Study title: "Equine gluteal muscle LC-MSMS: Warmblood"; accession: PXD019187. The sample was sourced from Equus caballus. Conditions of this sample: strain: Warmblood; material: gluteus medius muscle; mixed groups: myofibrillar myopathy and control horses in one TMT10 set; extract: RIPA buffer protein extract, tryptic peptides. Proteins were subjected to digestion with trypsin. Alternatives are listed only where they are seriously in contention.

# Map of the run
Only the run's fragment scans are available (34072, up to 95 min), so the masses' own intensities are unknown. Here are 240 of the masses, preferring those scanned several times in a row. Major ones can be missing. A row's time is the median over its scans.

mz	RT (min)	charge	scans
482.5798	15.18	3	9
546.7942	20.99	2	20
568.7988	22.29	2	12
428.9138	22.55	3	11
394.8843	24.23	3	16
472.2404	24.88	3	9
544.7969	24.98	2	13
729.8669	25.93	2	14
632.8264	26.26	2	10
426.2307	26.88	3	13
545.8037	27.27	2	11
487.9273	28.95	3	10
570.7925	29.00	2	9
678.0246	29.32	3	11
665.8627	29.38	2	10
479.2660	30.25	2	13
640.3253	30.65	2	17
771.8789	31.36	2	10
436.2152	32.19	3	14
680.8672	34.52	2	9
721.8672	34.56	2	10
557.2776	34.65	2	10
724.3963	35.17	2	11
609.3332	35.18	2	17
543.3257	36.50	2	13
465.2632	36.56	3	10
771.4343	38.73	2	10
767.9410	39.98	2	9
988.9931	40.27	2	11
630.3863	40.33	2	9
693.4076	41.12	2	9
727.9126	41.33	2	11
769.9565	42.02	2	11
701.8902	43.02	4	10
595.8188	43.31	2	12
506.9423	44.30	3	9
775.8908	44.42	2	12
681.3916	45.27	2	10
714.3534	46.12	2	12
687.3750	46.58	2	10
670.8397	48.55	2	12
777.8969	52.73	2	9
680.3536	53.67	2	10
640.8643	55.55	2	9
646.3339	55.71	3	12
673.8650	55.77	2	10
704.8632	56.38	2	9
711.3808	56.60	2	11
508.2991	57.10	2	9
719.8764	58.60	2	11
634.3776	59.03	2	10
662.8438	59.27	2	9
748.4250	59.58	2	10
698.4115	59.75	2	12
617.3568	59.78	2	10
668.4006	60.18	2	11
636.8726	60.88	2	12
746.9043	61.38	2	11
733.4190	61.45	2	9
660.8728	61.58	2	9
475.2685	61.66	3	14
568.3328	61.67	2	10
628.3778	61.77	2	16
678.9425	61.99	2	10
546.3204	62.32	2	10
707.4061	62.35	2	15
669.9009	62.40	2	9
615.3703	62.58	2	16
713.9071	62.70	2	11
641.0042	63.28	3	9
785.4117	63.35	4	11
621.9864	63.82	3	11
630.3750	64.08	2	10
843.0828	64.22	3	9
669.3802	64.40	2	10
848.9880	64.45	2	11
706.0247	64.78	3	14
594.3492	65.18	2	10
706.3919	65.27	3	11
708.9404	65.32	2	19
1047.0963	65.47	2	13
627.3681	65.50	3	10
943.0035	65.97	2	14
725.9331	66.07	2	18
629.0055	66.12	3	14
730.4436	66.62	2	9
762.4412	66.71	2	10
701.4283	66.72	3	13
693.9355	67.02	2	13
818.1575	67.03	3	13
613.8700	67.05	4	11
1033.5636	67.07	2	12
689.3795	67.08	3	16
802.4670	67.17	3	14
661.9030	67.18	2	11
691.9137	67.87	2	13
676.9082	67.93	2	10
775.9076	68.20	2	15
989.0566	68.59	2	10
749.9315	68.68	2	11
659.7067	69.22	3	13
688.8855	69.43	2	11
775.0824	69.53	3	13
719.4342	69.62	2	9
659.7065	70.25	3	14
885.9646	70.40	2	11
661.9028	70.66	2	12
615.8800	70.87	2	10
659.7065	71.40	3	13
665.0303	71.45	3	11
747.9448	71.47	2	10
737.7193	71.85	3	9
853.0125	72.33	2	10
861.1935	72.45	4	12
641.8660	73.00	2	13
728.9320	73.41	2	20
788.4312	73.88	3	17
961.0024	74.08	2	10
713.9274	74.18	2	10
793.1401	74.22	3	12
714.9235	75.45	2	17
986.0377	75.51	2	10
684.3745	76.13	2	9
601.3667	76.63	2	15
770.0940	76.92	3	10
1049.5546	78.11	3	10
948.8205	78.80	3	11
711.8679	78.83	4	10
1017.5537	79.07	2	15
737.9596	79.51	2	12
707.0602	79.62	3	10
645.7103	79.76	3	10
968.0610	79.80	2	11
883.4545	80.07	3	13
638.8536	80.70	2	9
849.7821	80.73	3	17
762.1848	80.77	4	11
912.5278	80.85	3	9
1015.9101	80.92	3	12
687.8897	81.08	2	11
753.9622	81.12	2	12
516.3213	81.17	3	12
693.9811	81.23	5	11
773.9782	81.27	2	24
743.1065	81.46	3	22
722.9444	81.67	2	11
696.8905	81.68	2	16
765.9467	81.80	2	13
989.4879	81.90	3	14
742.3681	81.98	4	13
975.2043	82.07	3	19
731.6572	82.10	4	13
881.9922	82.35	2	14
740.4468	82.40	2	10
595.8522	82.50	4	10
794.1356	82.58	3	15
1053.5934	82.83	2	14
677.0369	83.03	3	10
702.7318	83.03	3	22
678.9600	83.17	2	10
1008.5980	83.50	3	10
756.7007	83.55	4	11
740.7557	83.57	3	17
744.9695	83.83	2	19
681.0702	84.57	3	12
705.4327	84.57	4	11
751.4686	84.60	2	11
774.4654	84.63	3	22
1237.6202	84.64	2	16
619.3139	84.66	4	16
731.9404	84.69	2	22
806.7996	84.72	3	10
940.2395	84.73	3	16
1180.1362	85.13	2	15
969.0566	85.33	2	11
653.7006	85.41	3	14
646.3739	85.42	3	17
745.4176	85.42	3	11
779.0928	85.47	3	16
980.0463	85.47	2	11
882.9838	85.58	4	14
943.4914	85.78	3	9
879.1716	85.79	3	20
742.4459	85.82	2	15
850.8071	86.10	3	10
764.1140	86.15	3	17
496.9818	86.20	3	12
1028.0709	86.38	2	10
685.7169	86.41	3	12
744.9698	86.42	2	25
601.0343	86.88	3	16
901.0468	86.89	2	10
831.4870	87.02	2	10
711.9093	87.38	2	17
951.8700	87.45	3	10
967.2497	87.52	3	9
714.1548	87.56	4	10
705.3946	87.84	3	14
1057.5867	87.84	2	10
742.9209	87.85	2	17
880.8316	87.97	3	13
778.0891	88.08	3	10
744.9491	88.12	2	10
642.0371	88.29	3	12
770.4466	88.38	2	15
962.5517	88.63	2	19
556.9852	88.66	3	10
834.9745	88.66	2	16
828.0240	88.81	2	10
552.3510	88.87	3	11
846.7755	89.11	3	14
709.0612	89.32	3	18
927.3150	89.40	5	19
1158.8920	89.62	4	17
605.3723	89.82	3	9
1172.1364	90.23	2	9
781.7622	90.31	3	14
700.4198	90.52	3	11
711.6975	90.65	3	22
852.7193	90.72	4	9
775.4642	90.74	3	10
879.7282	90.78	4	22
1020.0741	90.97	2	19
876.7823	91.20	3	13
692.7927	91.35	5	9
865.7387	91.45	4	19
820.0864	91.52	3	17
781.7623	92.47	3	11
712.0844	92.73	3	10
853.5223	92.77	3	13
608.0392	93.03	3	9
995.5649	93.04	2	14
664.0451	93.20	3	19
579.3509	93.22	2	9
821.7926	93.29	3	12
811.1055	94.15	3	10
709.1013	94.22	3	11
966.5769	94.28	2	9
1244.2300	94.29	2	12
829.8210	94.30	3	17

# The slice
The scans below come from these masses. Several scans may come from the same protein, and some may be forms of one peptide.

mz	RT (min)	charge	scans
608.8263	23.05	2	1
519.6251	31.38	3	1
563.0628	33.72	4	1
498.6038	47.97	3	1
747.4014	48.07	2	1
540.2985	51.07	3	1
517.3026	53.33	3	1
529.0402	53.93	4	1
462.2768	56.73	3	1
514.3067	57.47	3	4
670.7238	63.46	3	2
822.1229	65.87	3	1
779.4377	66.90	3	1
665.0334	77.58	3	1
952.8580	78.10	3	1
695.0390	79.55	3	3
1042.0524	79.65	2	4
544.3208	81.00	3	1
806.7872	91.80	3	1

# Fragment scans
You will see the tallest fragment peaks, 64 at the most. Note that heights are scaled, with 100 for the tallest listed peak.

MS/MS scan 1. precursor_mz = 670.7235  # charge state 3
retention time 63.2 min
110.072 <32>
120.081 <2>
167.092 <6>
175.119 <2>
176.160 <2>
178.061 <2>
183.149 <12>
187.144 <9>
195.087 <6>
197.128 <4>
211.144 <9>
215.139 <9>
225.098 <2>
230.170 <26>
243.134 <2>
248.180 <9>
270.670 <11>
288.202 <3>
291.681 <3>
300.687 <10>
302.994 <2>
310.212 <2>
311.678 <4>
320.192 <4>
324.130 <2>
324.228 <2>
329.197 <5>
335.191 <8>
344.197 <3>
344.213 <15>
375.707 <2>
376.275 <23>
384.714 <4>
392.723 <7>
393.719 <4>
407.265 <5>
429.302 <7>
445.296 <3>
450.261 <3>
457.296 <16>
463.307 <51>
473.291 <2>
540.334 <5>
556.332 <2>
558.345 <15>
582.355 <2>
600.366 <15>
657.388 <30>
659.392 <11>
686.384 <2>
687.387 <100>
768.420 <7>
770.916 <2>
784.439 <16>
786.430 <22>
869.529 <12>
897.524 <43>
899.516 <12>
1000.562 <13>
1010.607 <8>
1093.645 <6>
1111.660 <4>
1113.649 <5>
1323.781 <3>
Labelled peaks: 376.275: y1 | 463.307: y2 | 600.366: y3 | 300.687: y3^2+ | 657.388: y4 | 329.197: y4^2+ | 786.430: y5 | 393.719: y5^2+ | 899.516: y6 | 450.261: y6^2+ | 1000.562: y7 | 1113.649: y8 | 1323.781: y10 | 344.213: b1 | 457.296: b2 | 558.345: b3 | 687.387: b4 | 784.439: b5 | 897.524: b6 | 1010.607: b7 | 1111.660: b8 | 445.296: y2-H2O | 582.355: y3-H2O | 291.681: y3-H2O^2+ | 320.192: y4-H2O^2+ | 768.420: y5-H2O | 384.714: y5-H2O^2+ | 540.334: b3-H2O | 1093.645: b8-H2O | 429.302: a2 | 659.392: a4 | 869.529: a6 | 167.092: int(GH-CO) | 183.149: int(PI-CO) | 187.144: int(IT-CO) | 195.087: int(GH) | 197.128: int(IT-H2O) | 211.144: int(PI) | 215.139: int(IT) | 225.098: int(HS) | 243.134: int(LE) | 324.130: int(EGH) | 324.228: int(PII) | 110.072: immonium H | 230.170: cleaved tag
Suggested sequence: (tmt)-NITEPIITLEGHSK(tmt) (0.99)

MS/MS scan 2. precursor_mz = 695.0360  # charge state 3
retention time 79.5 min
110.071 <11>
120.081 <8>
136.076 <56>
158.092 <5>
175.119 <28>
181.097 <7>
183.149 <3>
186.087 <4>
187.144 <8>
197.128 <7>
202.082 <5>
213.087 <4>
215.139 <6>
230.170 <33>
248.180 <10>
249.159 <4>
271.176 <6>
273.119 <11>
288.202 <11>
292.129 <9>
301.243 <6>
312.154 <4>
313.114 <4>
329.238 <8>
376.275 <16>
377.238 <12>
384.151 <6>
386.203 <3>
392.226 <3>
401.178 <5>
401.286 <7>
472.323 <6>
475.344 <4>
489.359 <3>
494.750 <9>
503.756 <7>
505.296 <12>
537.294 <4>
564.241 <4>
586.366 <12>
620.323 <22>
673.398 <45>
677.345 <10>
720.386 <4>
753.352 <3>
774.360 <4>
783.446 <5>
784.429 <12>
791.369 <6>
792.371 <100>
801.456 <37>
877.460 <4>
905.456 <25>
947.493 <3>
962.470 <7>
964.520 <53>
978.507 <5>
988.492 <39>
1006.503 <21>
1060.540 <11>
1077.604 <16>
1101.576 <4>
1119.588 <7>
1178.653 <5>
Labelled peaks: 175.119: y1 | 288.202: y2 | 401.286: y3 | 472.323: y4 | 586.366: y5 | 673.398: y6 | 801.456: y7 | 964.520: y8 | 1077.604: y9 | 1178.653: y10 | 377.238: b1 | 505.296: b2 | 620.323: b3 | 677.345: b4 | 792.371: b5 | 905.456: b6 | 1006.503: b7 | 1119.588: b8 | 158.092: y1-NH3 | 271.176: y2-NH3 | 783.446: y7-H2O | 784.429: y7-NH3 | 392.226: y7-H2O^2+ | 947.493: y8-NH3 | 774.360: b5-H2O | 988.492: b7-H2O | 1101.576: b8-H2O | 877.460: a6 | 978.507: a7 | 186.087: int(NA) | 187.144: int(LT-CO) | 197.128: int(LT-H2O) | 202.082: int(SN) | 215.139: int(LT) | 273.119: int(SNA) | 292.129: int(YQ) | 386.203: int(SNAI) | 401.178: int(QSNA) | 120.081: immonium F | 136.076: immonium Y | 230.170: cleaved tag
Suggested sequence: (tmt)-FQDGDLTLYQSNAILR (0.99)

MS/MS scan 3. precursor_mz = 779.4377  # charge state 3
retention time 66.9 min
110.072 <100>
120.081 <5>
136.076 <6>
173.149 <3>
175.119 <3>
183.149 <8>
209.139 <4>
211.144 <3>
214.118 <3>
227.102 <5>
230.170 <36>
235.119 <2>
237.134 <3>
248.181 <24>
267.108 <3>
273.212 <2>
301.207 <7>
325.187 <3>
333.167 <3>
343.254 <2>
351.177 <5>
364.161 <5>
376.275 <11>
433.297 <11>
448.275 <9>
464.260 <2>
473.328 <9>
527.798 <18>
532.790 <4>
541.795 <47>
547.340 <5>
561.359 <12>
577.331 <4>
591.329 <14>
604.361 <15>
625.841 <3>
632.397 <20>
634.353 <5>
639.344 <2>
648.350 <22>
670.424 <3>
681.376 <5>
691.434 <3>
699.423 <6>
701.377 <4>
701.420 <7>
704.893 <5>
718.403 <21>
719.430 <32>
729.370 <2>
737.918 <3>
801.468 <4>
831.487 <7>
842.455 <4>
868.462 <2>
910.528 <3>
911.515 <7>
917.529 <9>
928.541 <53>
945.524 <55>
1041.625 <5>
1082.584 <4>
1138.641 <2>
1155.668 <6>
Labelled peaks: 376.275: y1 | 433.297: y2 | 547.340: y3 | 604.361: y4 | 718.403: y5 | 831.487: y6 | 928.541: y7 | 1041.625: y8 | 1155.668: y9 | 301.207: b1 | 448.275: b2 | 561.359: b3 | 632.397: b4 | 719.430: b5 | 945.524: b7 | 1082.584: b8 | 541.795: b8^2+ | 591.329: b9^2+ | 648.350: b10^2+ | 704.893: b11^2+ | 701.377: y5-NH3 | 911.515: y7-NH3 | 1138.641: y9-NH3 | 701.420: b5-H2O | 532.790: b8-H2O^2+ | 639.344: b10-H2O^2+ | 273.212: a1 | 691.434: a5 | 917.529: a7 | 183.149: int(LP-CO) | 209.139: int(HV-CO) | 211.144: int(LP) | 214.118: int(VN) | 227.102: int(PE) | 237.134: int(HV) | 267.108: int(EH) | 325.187: int(NLP) | 351.177: int(HVN) | 364.161: int(PEH) | 464.260: int(HVNL) | 110.072: immonium H | 120.081: immonium F | 230.170: cleaved tag
Suggested sequence: (tmt)-AFLASPEHVNLPINGNGK(tmt) (0.99)

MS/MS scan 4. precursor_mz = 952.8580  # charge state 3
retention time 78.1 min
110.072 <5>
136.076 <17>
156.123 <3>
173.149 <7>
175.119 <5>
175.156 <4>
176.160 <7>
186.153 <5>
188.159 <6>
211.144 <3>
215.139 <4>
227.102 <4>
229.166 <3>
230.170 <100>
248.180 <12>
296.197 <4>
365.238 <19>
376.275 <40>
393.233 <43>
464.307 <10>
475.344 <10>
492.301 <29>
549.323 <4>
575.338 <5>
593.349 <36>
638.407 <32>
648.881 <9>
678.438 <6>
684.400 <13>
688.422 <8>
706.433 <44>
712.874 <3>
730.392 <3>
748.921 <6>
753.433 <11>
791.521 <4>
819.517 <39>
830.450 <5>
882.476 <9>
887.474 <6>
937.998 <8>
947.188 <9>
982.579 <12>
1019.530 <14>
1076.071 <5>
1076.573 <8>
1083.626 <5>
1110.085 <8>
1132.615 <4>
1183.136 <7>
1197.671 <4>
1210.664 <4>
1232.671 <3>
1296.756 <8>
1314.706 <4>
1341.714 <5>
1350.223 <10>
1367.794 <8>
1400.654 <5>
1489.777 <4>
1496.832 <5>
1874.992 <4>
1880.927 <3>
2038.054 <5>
Labelled peaks: 376.275: y1 | 475.344: y2 | 638.407: y3 | 753.433: y4 | 882.476: y5 | 1296.756: y7 | 648.881: y7^2+ | 1367.794: y8 | 684.400: y8^2+ | 1496.832: y9 | 748.921: y9^2+ | 830.450: y10^2+ | 887.474: y11^2+ | 1874.992: y12 | 937.998: y12^2+ | 2038.054: y13 | 1019.530: y13^2+ | 1076.071: y14^2+ | 1132.615: y15^2+ | 1183.136: y16^2+ | 1232.671: y17^2+ | 393.233: b1 | 492.301: b2 | 593.349: b3 | 706.433: b4 | 819.517: b5 | 982.579: b6 | 1083.626: b7 | 1197.671: b8 | 1489.777: b10 | 1110.085: b15^2+ | 575.338: b3-H2O | 688.422: b4-H2O | 365.238: a1 | 464.307: a2 | 678.438: a4 | 791.521: a5 | 947.188: parent-NH3^3+ | 215.139: int(TL) | 136.076: immonium Y | 230.170: cleaved tag | 1076.573: y14^2+ 13C
Suggested sequence: (tmt)-YVTLIYTNYEAGK(tmt)EDYVK(tmt) (0.99)

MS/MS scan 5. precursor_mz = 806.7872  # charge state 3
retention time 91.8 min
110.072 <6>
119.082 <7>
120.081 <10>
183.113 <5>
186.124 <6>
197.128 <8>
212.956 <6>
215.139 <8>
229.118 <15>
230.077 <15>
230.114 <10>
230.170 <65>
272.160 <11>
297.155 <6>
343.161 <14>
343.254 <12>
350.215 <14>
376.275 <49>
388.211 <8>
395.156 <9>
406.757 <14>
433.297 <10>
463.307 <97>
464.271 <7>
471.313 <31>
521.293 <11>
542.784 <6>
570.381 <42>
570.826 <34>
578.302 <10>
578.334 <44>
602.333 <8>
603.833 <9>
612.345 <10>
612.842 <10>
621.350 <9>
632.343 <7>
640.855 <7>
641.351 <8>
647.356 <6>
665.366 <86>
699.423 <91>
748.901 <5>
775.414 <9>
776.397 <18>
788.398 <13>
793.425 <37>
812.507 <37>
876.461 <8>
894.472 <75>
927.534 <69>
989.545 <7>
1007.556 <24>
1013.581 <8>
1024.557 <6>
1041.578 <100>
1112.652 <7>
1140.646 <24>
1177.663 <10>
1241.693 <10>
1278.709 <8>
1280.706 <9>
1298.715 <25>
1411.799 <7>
Labelled peaks: 376.275: y1 | 463.307: y2 | 578.334: y3 | 665.366: y4 | 793.425: y5 | 894.472: y6 | 1007.556: y7 | 1177.663: y9 | 1278.709: y10 | 343.254: b1 | 471.313: b2 | 570.381: b3 | 699.423: b4 | 812.507: b5 | 927.534: b6 | 1041.578: b7 | 1140.646: b8 | 1241.693: b9 | 1298.715: b10 | 1411.799: b11 | 647.356: y4-H2O | 775.414: y5-H2O | 776.397: y5-NH3 | 388.211: y5-H2O^2+ | 876.461: y6-H2O | 989.545: y7-H2O | 1024.557: b7-NH3 | 1280.706: b10-H2O | 1013.581: a7 | 1112.652: a8 | 197.128: int(LT-H2O) | 215.139: int(LT) | 229.118: int(VE) | 230.077: int(DN) | 230.114: int(TQ) | 272.160: int(TGL) | 343.161: int(LDN) | 230.170: cleaved tag
Suggested sequence: (tmt)-LQVELDNVTGLLTQSDSK(tmt) (0.99)

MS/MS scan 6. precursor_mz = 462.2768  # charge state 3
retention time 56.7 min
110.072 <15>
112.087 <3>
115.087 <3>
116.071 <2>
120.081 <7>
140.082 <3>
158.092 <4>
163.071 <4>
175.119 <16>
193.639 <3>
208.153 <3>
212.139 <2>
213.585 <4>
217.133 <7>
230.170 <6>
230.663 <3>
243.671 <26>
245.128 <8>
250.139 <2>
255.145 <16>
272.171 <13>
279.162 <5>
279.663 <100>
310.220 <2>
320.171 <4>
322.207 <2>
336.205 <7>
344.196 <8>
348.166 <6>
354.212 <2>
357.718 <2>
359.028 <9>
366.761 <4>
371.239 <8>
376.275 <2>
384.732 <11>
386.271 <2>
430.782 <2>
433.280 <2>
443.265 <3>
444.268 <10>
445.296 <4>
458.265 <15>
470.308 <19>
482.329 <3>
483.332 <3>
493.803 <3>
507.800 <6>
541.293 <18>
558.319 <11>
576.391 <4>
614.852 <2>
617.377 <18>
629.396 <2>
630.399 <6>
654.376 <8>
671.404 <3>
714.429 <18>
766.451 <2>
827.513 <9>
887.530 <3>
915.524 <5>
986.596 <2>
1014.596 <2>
Labelled peaks: 175.119: y1 | 272.171: y2 | 371.239: y3 | 470.308: y4 | 617.377: y5 | 714.429: y6 | 357.718: y6^2+ | 827.513: y7 | 386.271: b1 | 193.639: b1^2+ | 558.319: b3 | 279.663: b3^2+ | 671.404: b4 | 336.205: b4^2+ | 384.732: b5^2+ | 915.524: b6 | 458.265: b6^2+ | 1014.596: b7 | 507.800: b7^2+ | 158.092: y1-NH3 | 255.145: y2-NH3 | 354.212: y3-NH3 | 541.293: b3-NH3 | 654.376: b4-NH3 | 887.530: a6 | 986.596: a7 | 217.133: int(PF-CO) | 245.128: int(PF) | 344.196: int(PFV) | 443.265: int(PFVV) | 112.087: immonium R-NH3 | 120.081: immonium F | 230.170: cleaved tag
Suggested sequence: (tmt)-RGDLPFVVPR (0.99)

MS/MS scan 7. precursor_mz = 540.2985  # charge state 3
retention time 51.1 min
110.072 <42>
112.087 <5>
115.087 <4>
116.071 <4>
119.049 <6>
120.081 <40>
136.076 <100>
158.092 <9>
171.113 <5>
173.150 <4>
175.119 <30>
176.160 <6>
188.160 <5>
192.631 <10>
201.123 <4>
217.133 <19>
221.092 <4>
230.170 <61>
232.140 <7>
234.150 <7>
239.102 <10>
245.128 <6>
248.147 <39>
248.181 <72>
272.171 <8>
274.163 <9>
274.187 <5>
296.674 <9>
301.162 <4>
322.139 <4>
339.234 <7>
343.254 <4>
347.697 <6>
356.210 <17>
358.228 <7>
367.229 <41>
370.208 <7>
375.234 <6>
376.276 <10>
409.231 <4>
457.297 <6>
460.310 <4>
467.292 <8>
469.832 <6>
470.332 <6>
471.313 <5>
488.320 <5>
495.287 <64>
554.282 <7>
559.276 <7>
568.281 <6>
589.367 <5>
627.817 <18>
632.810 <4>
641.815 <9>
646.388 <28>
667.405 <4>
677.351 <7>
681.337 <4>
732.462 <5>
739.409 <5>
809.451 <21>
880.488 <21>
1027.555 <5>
Labelled peaks: 175.119: y1 | 274.187: y2 | 375.234: y3 | 488.320: y4 | 589.367: y5 | 646.388: y6 | 809.451: y7 | 880.488: y8 | 1027.555: y9 | 367.229: b1 | 495.287: b2 | 248.147: b2^2+ | 296.674: b3^2+ | 739.409: b4 | 370.208: b4^2+ | 158.092: y1-NH3 | 339.234: a1 | 467.292: a2 | 201.123: int(TV) | 217.133: int(PF-CO) | 221.092: int(YG) | 245.128: int(PF) | 322.139: int(YGT) | 110.072: immonium H | 112.087: immonium R-NH3 | 120.081: immonium F | 136.076: immonium Y | 230.170: cleaved tag
Suggested sequence: (tmt)-HQPFAYGTLTVR (0.99)

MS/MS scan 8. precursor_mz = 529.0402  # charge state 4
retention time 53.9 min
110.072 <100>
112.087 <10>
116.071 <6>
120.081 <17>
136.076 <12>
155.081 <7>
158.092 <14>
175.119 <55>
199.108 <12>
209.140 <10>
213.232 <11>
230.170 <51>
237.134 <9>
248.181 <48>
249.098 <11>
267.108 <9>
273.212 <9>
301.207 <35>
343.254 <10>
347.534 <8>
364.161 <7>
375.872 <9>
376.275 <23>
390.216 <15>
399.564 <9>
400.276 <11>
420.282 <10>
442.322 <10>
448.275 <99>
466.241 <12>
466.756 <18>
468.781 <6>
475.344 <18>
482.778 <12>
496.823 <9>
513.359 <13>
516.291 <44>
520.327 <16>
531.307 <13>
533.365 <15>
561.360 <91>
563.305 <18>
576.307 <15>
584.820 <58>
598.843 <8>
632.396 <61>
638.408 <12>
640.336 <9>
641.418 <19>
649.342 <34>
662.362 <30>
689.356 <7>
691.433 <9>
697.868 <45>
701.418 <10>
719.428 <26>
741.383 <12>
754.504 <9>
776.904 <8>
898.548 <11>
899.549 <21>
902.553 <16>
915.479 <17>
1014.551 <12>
Labelled peaks: 175.119: y1 | 466.241: y4 | 662.362: y6 | 466.756: y8^2+ | 516.291: y9^2+ | 584.820: y10^2+ | 390.216: y10^3+ | 649.342: y11^2+ | 697.868: y12^2+ | 741.383: y13^2+ | 776.904: y14^2+ | 301.207: b1 | 448.275: b2 | 561.360: b3 | 632.396: b4 | 719.428: b5 | 158.092: y1-NH3 | 915.479: y8-NH3 | 1014.551: y9-NH3 | 576.307: y10-NH3^2+ | 640.336: y11-H2O^2+ | 689.356: y12-NH3^2+ | 701.418: b5-H2O | 273.212: a1 | 420.282: a2 | 533.365: a3 | 691.433: a5 | 209.140: int(HV-CO) | 237.134: int(HV) | 249.098: int(EH-H2O) | 267.108: int(EH) | 364.161: int(PEH) | 110.072: immonium H | 112.087: immonium R-NH3 | 120.081: immonium F | 230.170: cleaved tag
Suggested sequence: (tmt)-AFLASPEHVNRPVFGSR (0.99)

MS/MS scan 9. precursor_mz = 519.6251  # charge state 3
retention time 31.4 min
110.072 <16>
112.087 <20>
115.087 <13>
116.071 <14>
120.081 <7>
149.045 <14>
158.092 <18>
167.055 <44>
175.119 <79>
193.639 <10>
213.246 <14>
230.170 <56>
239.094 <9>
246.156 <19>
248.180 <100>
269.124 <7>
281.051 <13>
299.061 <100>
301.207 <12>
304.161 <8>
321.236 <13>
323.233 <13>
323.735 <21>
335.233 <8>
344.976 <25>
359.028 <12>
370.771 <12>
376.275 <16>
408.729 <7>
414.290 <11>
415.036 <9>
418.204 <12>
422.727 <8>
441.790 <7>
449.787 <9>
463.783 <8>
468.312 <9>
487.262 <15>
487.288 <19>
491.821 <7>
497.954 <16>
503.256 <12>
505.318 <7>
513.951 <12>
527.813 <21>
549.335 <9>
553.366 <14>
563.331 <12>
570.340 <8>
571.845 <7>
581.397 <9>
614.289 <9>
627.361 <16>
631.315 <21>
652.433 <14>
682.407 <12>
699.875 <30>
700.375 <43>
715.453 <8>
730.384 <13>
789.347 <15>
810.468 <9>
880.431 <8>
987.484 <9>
Labelled peaks: 175.119: y1 | 304.161: y2 | 503.256: y4 | 631.315: y5 | 730.384: y6 | 987.484: y8 | 301.207: b1 | 414.290: b2 | 463.783: b6^2+ | 527.813: b7^2+ | 563.331: b8^2+ | 627.361: b9^2+ | 158.092: y1-NH3 | 614.289: y5-NH3 | 553.366: b3-NH3 | 682.407: b4-NH3 | 810.468: b5-NH3 | 513.951: parent-NH3^3+ | 112.087: immonium R-NH3 | 230.170: cleaved tag
Suggested sequence: (tmt)-ALREQVQAQER (0.99)

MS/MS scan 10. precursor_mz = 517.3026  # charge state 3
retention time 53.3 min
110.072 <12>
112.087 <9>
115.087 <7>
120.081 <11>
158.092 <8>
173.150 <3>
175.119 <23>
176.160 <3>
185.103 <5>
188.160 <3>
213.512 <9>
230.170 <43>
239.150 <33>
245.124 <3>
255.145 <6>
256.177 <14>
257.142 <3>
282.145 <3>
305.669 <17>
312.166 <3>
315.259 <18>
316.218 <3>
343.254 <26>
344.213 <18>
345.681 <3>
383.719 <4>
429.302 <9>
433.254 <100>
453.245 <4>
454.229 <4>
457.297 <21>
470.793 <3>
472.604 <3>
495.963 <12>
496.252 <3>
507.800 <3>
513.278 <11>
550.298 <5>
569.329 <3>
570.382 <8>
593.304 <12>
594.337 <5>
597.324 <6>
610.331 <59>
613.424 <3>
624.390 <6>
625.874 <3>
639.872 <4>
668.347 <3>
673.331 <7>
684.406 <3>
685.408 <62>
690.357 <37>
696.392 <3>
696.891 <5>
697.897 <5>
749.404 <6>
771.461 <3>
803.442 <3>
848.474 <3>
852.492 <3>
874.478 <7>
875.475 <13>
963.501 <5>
Labelled peaks: 175.119: y1 | 513.278: y5 | 257.142: y5^2+ | 610.331: y6 | 305.669: y6^2+ | 383.719: y7^2+ | 433.254: y8^2+ | 344.213: b1 | 457.297: b2 | 570.382: b3 | 685.408: b4 | 470.793: b6^2+ | 639.872: b10^2+ | 158.092: y1-NH3 | 255.145: y2-NH3 | 312.166: y3-NH3 | 496.252: y5-NH3 | 593.304: y6-NH3 | 749.404: y7-NH3 | 848.474: y8-NH3 | 963.501: y9-NH3 | 316.218: a1 | 429.302: a2 | 256.177: int(VR) | 282.145: int(PPS) | 112.087: immonium R-NH3 | 230.170: cleaved tag
Suggested sequence: (tmt)-NILDVRPPSGPR (0.99)

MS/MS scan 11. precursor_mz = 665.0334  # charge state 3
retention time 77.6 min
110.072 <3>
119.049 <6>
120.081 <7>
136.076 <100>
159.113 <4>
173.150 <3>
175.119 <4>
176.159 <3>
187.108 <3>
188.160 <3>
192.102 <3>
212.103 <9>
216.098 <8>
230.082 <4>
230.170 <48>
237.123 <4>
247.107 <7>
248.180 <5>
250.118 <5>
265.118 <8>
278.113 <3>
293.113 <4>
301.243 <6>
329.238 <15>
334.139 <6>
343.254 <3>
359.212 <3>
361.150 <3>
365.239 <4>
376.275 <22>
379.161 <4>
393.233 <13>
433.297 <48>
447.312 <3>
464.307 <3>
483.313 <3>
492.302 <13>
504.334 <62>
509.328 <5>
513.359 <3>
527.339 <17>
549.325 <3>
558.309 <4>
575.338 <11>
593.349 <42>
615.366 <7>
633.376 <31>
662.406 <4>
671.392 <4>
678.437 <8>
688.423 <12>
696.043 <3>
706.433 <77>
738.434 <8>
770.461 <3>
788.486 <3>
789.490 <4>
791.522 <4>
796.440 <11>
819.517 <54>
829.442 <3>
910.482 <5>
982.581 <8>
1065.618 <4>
Against scan 4, the neutral mass is about 863.47 Da lighter. The peaks in common include that scan's b1, b2, b3, b4, b5, b6 and y1.
Labelled peaks: 376.275: y1 | 433.297: y2 | 504.334: y3 | 633.376: y4 | 796.440: y5 | 910.482: y6 | 393.233: b1 | 492.302: b2 | 593.349: b3 | 706.433: b4 | 819.517: b5 | 982.581: b6 | 615.366: y4-H2O | 575.338: b3-H2O | 688.423: b4-H2O | 1065.618: b7-H2O | 365.239: a1 | 464.307: a2 | 678.437: a4 | 791.522: a5 | 216.098: int(TN) | 237.123: int(YT-CO) | 247.107: int(YT-H2O) | 250.118: int(NY-CO) | 265.118: int(YT) | 278.113: int(NY) | 293.113: int(YE) | 361.150: int(YTN-H2O) | 379.161: int(YTN) | 136.076: immonium Y | 230.170: cleaved tag
Suggested sequence: (tmt)-YVTLIYTNYEAGK(tmt) (0.99)

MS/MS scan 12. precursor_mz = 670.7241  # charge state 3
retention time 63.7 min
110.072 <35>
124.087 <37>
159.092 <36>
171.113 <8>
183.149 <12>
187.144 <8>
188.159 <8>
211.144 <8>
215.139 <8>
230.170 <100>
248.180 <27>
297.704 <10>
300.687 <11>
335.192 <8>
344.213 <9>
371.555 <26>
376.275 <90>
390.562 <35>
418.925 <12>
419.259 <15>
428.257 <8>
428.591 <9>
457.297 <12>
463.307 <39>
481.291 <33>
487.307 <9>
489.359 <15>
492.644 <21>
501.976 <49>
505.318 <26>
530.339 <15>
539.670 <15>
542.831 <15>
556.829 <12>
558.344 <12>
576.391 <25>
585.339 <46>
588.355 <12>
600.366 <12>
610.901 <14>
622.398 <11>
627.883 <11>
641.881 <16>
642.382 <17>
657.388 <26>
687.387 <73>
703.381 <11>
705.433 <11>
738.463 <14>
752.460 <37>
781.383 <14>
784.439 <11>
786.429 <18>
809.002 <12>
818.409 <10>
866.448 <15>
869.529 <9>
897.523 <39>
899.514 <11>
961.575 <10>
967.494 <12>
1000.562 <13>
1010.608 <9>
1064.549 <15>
The same precursor as scan 1. Recurring here: that scan's y1, y2, y3, y3^2+, y4, y5, y6 and y7.
Labelled peaks: 376.275: y1 | 463.307: y2 | 600.366: y3 | 300.687: y3^2+ | 657.388: y4 | 786.429: y5 | 899.514: y6 | 1000.562: y7 | 344.213: b1 | 457.297: b2 | 558.344: b3 | 687.387: b4 | 784.439: b5 | 897.523: b6 | 1010.608: b7 | 869.529: a6 | 110.072: immonium H | 230.170: cleaved tag
Suggested sequence: (tmt)-NITEPIITLEGHSK(tmt) (0.99)

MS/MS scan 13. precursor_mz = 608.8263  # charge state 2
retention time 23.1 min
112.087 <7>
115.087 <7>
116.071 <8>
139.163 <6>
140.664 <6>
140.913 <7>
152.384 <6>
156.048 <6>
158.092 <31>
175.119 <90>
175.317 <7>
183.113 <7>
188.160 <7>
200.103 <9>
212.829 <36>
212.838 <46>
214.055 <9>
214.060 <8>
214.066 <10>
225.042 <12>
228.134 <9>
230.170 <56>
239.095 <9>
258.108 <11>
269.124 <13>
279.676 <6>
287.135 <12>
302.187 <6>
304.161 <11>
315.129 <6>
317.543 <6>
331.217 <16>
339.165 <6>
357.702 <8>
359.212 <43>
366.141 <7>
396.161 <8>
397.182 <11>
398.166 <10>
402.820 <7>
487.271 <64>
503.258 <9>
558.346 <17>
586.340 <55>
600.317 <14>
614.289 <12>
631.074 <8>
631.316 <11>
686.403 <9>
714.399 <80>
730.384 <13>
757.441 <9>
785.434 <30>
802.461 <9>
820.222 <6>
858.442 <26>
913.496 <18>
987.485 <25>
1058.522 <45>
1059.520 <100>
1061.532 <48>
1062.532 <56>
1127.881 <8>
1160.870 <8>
Relative to scan 9, this peptide measures about 340.22 Da lighter. The peaks in common include that scan's y1, y2, y4, y5 and y6.
Labelled peaks: 175.119: y1 | 304.161: y2 | 503.258: y4 | 631.316: y5 | 730.384: y6 | 858.442: y7 | 359.212: b1 | 487.271: b2 | 586.340: b3 | 714.399: b4 | 785.434: b5 | 913.496: b6 | 158.092: y1-NH3 | 287.135: y2-NH3 | 614.289: y5-NH3 | 331.217: a1 | 558.346: a3 | 686.403: a4 | 757.441: a5 | 600.317: parent-NH3^2+ | 200.103: int(QA) | 228.134: int(QV) | 258.108: int(QE) | 112.087: immonium R-NH3 | 230.170: cleaved tag
Suggested sequence: (tmt)-EQVQAQER (0.99)

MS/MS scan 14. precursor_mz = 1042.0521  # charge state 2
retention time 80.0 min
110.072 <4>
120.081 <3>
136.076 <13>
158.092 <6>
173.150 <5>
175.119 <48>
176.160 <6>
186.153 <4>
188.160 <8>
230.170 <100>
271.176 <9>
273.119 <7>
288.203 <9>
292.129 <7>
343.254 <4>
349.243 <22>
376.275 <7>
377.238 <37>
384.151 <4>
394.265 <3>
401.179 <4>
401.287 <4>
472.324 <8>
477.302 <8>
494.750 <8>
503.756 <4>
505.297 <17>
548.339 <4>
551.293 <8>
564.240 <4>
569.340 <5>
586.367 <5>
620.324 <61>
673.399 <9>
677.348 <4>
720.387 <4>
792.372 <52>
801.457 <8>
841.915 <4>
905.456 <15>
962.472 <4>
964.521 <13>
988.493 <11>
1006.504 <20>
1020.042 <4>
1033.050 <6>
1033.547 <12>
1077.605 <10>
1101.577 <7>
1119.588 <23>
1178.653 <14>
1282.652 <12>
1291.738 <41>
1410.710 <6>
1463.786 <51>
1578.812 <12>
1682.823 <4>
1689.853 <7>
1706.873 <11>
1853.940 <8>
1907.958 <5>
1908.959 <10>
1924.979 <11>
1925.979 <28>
The same neutral mass as scan 2, at another charge and at about the same time. Recurring here: scan 2's y3, y4, y5, y6, y7, y8, y9 and y10.
Labelled peaks: 175.119: y1 | 288.203: y2 | 401.287: y3 | 472.324: y4 | 586.367: y5 | 673.399: y6 | 801.457: y7 | 964.521: y8 | 1077.605: y9 | 1178.653: y10 | 1291.738: y11 | 1463.786: y13 | 1578.812: y14 | 1706.873: y15 | 377.238: b1 | 505.297: b2 | 620.324: b3 | 677.348: b4 | 792.372: b5 | 905.456: b6 | 1006.504: b7 | 1119.588: b8 | 1282.652: b9 | 1410.710: b10 | 1682.823: b13 | 158.092: y1-NH3 | 271.176: y2-NH3 | 569.340: y5-NH3 | 1689.853: y15-NH3 | 988.493: b7-H2O | 1101.577: b8-H2O | 349.243: a1 | 477.302: a2 | 1033.050: parent-H2O^2+ | 1033.547: parent-NH3^2+ | 273.119: int(SNA) | 292.129: int(YQ) | 401.179: int(QSNA) | 120.081: immonium F | 136.076: immonium Y | 230.170: cleaved tag
Suggested sequence: (tmt)-FQDGDLTLYQSNAILR (0.99)

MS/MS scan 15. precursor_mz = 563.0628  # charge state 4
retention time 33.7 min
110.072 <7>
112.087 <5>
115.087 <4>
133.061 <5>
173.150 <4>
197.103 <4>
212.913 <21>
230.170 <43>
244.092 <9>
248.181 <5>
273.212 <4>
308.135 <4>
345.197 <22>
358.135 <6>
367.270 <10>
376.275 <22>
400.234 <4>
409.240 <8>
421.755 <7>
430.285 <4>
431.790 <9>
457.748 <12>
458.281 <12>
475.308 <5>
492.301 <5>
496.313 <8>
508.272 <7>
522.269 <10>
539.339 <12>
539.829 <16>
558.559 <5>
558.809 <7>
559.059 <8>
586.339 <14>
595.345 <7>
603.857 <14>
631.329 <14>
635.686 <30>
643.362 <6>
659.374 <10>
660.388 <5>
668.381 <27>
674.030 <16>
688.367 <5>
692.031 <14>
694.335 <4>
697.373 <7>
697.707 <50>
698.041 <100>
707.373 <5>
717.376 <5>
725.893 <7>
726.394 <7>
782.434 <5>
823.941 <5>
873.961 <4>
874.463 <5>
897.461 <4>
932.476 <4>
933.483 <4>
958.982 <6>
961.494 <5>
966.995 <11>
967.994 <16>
Labelled peaks: 376.275: y1 | 367.270: y2^2+ | 431.790: y3^2+ | 496.313: y4^2+ | 539.829: y5^2+ | 603.857: y6^2+ | 668.381: y7^2+ | 725.893: y8^2+ | 635.686: y12^3+ | 345.197: b1 | 458.281: b2 | 586.339: b3 | 643.362: b4 | 400.234: b5^2+ | 457.748: b6^2+ | 522.269: b7^2+ | 694.335: b10^2+ | 595.345: y6-NH3^2+ | 659.374: y7-H2O^2+ | 717.376: y8-NH3^2+ | 823.941: y10-NH3^2+ | 782.434: b5-NH3 | 897.461: b6-NH3 | 430.285: a2 | 558.559: parent-H2O^4+ | 558.809: parent-NH3^4+ | 112.087: immonium R-NH3 | 230.170: cleaved tag | 559.059: parent-NH3^4+ 13C | 726.394: y8^2+ 13C
Suggested sequence: (tmt)-DLQGRDEQSEEK(tmt)K(tmt) (0.99)

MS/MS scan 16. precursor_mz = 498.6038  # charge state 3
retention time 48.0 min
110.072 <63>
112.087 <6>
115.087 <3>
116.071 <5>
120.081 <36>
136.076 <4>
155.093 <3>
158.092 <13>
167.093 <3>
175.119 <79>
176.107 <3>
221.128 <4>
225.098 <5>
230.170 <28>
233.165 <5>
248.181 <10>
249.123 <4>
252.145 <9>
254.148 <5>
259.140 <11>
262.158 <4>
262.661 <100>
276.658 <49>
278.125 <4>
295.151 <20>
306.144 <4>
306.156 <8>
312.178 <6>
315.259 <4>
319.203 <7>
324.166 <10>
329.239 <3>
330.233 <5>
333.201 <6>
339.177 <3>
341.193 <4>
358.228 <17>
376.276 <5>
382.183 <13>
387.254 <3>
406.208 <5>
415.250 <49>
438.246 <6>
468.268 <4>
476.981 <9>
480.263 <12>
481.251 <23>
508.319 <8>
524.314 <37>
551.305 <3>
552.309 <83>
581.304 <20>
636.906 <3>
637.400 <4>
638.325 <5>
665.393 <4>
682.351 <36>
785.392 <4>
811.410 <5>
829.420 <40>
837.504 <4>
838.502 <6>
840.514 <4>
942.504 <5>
Labelled peaks: 175.119: y1 | 581.304: y5 | 682.351: y6 | 829.420: y7 | 942.504: y8 | 358.228: b1 | 415.250: b2 | 552.309: b3 | 276.658: b3^2+ | 665.393: b4 | 333.201: b4^2+ | 158.092: y1-NH3 | 259.140: y2-NH3 | 406.208: y3-NH3 | 811.410: y7-H2O | 330.233: a1 | 387.254: a2 | 524.314: a3 | 637.400: a4 | 221.128: int(FT-CO) | 249.123: int(FT) | 306.144: int(TGF) | 110.072: immonium H | 112.087: immonium R-NH3 | 120.081: immonium F | 230.170: cleaved tag
Suggested sequence: (tmt)-QGHIFTTGFTR (0.99)

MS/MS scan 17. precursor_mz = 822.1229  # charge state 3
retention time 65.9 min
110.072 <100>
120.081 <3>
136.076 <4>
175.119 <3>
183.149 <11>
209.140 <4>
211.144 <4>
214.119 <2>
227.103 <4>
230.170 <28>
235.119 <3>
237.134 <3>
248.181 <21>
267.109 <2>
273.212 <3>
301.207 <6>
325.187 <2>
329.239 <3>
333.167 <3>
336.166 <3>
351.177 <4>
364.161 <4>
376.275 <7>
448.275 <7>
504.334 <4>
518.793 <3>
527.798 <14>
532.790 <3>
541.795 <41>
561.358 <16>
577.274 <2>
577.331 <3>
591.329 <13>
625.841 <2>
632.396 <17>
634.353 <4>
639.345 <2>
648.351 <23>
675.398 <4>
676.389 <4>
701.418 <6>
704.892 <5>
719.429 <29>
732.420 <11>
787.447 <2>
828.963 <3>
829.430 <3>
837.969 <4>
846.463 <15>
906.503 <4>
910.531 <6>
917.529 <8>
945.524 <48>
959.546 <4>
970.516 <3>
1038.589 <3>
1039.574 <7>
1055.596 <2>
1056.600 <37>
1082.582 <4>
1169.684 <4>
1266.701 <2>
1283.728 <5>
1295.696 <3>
Against scan 3, this peptide measures about 128.06 Da heavier. Recurring here: that scan's b4, b5, b7, b8, b8^2+, b9^2+, b10^2+ and b11^2+. Shifted by that mass: scan 3's y1 to 504.334 (y2 here), y3 to 675.398 (y4 here), y4 to 732.420 (y5 here), y5 to 846.463 (y6 here), y6 to 959.546 (y7 here).
Labelled peaks: 504.334: y2 | 675.398: y4 | 732.420: y5 | 846.463: y6 | 959.546: y7 | 1056.600: y8 | 1169.684: y9 | 1283.728: y10 | 301.207: b1 | 448.275: b2 | 561.358: b3 | 632.396: b4 | 719.429: b5 | 945.524: b7 | 1082.582: b8 | 541.795: b8^2+ | 591.329: b9^2+ | 1295.696: b10 | 648.351: b10^2+ | 704.892: b11^2+ | 829.430: y6-NH3 | 1039.574: y8-NH3 | 1266.701: y10-NH3 | 701.418: b5-H2O | 532.790: b8-H2O^2+ | 639.345: b10-H2O^2+ | 273.212: a1 | 917.529: a7 | 183.149: int(LP-CO) | 209.140: int(HV-CO) | 211.144: int(LP) | 214.119: int(VN) | 227.103: int(PE) | 237.134: int(HV) | 267.109: int(EH) | 325.187: int(NLP) | 351.177: int(HVN) | 364.161: int(PEH) | 577.274: int(PEHVN) | 110.072: immonium H | 120.081: immonium F | 230.170: cleaved tag
Suggested sequence: (tmt)-AFLASPEHVNLPINGNGK(tmt)Q (0.99)

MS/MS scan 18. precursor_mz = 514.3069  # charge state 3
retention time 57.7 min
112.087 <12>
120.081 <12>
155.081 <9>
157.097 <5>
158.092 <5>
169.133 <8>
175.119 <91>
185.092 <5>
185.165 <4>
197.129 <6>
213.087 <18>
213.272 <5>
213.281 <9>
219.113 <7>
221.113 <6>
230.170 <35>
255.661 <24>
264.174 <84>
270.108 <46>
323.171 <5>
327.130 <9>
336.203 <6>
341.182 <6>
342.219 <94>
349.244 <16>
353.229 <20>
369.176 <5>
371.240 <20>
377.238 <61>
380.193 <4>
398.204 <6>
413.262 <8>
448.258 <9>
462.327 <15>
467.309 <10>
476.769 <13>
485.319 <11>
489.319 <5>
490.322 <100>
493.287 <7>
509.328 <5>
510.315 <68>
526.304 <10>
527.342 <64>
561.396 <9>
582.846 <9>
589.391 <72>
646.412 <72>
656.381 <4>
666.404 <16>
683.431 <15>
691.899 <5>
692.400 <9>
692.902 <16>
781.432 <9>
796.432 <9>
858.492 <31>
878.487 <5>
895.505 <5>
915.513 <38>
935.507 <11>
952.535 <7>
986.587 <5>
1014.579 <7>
Labelled peaks: nothing assigned
Suggested sequence: unidentified

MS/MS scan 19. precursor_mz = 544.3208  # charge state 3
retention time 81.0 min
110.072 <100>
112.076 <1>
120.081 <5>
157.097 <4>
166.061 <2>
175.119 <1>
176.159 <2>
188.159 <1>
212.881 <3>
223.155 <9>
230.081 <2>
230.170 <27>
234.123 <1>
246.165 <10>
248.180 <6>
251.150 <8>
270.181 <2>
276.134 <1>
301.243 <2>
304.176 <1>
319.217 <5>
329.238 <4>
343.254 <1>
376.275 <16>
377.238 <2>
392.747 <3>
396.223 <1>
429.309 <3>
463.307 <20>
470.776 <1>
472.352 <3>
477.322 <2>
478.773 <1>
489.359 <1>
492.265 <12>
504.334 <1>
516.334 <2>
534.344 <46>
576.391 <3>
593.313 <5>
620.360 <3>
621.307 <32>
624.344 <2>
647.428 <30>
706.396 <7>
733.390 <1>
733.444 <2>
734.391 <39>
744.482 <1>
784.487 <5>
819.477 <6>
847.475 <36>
Labelled peaks: 376.275: y1 | 463.307: y2 | 534.344: y3 | 647.428: y4 | 784.487: y5 | 392.747: y5^2+ | 377.238: b1 | 492.265: b2 | 621.307: b3 | 734.391: b4 | 847.475: b5 | 223.155: y2-H2O^2+ | 516.334: y3-H2O | 593.313: a3 | 706.396: a4 | 819.477: a5 | 251.150: int(LH) | 110.072: immonium H | 120.081: immonium F | 230.170: cleaved tag
Suggested sequence: (tmt)-FDELLHLASK(tmt) (0.99)

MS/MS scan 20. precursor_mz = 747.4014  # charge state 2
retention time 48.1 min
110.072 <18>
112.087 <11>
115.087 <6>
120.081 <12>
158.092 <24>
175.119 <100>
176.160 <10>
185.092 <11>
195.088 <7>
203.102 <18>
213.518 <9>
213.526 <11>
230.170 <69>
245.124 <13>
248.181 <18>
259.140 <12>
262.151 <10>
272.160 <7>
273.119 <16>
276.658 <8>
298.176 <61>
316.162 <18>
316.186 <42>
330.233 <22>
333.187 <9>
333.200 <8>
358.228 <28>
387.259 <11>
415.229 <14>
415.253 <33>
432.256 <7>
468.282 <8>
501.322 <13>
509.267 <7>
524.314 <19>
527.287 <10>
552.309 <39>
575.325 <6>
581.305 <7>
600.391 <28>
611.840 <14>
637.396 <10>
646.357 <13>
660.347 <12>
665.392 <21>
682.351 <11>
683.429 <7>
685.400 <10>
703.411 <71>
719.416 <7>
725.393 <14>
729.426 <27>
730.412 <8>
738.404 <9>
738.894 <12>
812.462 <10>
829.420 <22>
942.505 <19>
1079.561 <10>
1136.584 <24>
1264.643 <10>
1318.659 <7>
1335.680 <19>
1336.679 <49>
Same neutral mass as scan 16, at another charge and at about the same time. Recurring here: that scan's b2, b3, b4, y1, y5, y6, y7 and y8.
Labelled peaks: 175.119: y1 | 581.305: y5 | 682.351: y6 | 829.420: y7 | 942.505: y8 | 1079.561: y9 | 1136.584: y10 | 358.228: b1 | 415.253: b2 | 552.309: b3 | 665.392: b4 | 812.462: b5 | 660.347: b10^2+ | 158.092: y1-NH3 | 259.140: y2-NH3 | 527.287: b8-H2O^2+ | 330.233: a1 | 387.259: a2 | 524.314: a3 | 637.396: a4 | 738.404: parent-H2O^2+ | 738.894: parent-NH3^2+ | 185.092: int(TT-H2O) | 195.088: int(GH) | 203.102: int(TT) | 110.072: immonium H | 112.087: immonium R-NH3 | 120.081: immonium F | 230.170: cleaved tag
Suggested sequence: (tmt)-QGHIFTTGFTR (0.98)

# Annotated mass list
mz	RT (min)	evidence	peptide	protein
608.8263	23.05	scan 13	(tmt)-EQVQAQER	CORO6
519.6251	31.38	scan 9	(tmt)-ALREQVQAQER	CORO6
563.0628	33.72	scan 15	(tmt)-DLQGRDEQSEEK(tmt)K(tmt)	MYH9
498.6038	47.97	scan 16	(tmt)-QGHIFTTGFTR	CORO6
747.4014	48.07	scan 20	(tmt)-QGHIFTTGFTR	CORO6
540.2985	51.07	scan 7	(tmt)-HQPFAYGTLTVR	PANK4
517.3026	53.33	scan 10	(tmt)-NILDVRPPSGPR	CORO6
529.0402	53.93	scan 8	(tmt)-AFLASPEHVNRPVFGSR	a variant or close relative of Glutathione S-transferase (A0A9L0RPC4)
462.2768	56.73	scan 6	(tmt)-RGDLPFVVPR	MYH9
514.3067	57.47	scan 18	unknown	-
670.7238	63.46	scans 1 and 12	(tmt)-NITEPIITLEGHSK(tmt)	CORO6
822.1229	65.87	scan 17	(tmt)-AFLASPEHVNLPINGNGK(tmt)Q	Glutathione S-transferase (A0A9L0RPC4)
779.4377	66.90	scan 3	(tmt)-AFLASPEHVNLPINGNGK(tmt)	Glutathione S-transferase (A0A9L0RPC4)
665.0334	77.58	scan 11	(tmt)-YVTLIYTNYEAGK(tmt)	Glutathione S-transferase (A0A9L0RPC4)
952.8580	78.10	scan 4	(tmt)-YVTLIYTNYEAGK(tmt)EDYVK(tmt)	Glutathione S-transferase (A0A9L0RPC4)
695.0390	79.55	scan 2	(tmt)-FQDGDLTLYQSNAILR	Glutathione S-transferase (A0A9L0RPC4)
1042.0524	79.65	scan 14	(tmt)-FQDGDLTLYQSNAILR	Glutathione S-transferase (A0A9L0RPC4)
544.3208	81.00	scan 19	(tmt)-FDELLHLASK(tmt)	PANK4
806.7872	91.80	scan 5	(tmt)-LQVELDNVTGLLTQSDSK(tmt)	MYH9

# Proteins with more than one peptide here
- Scans 1, 9, 10, 12, 13, 16 and 20: 5 peptides of Coronin (CORO6, F7BAP5). These scans cover residues 119-132, 270-280, 449-460 and 484-494 of its 511 residues.
- Scans 2, 3, 4, 8, 11, 14 and 17: 6 peptides of Glutathione S-transferase (LOC100053249, A0A9L0RPC4) or of its close relatives.
- Scans 5, 6 and 15: 3 peptides of Myosin-9 (MYH9, F6X485). These scans cover residues 1299-1316, 1593-1605 and 1944-1953 of its 1981 residues.
- Scans 7 and 19: 2 peptides of 4'-phosphopantetheine phosphatase (PANK4, A0A3Q2ICT0). These scans cover residues 460-469 and 718-729 of its 998 residues.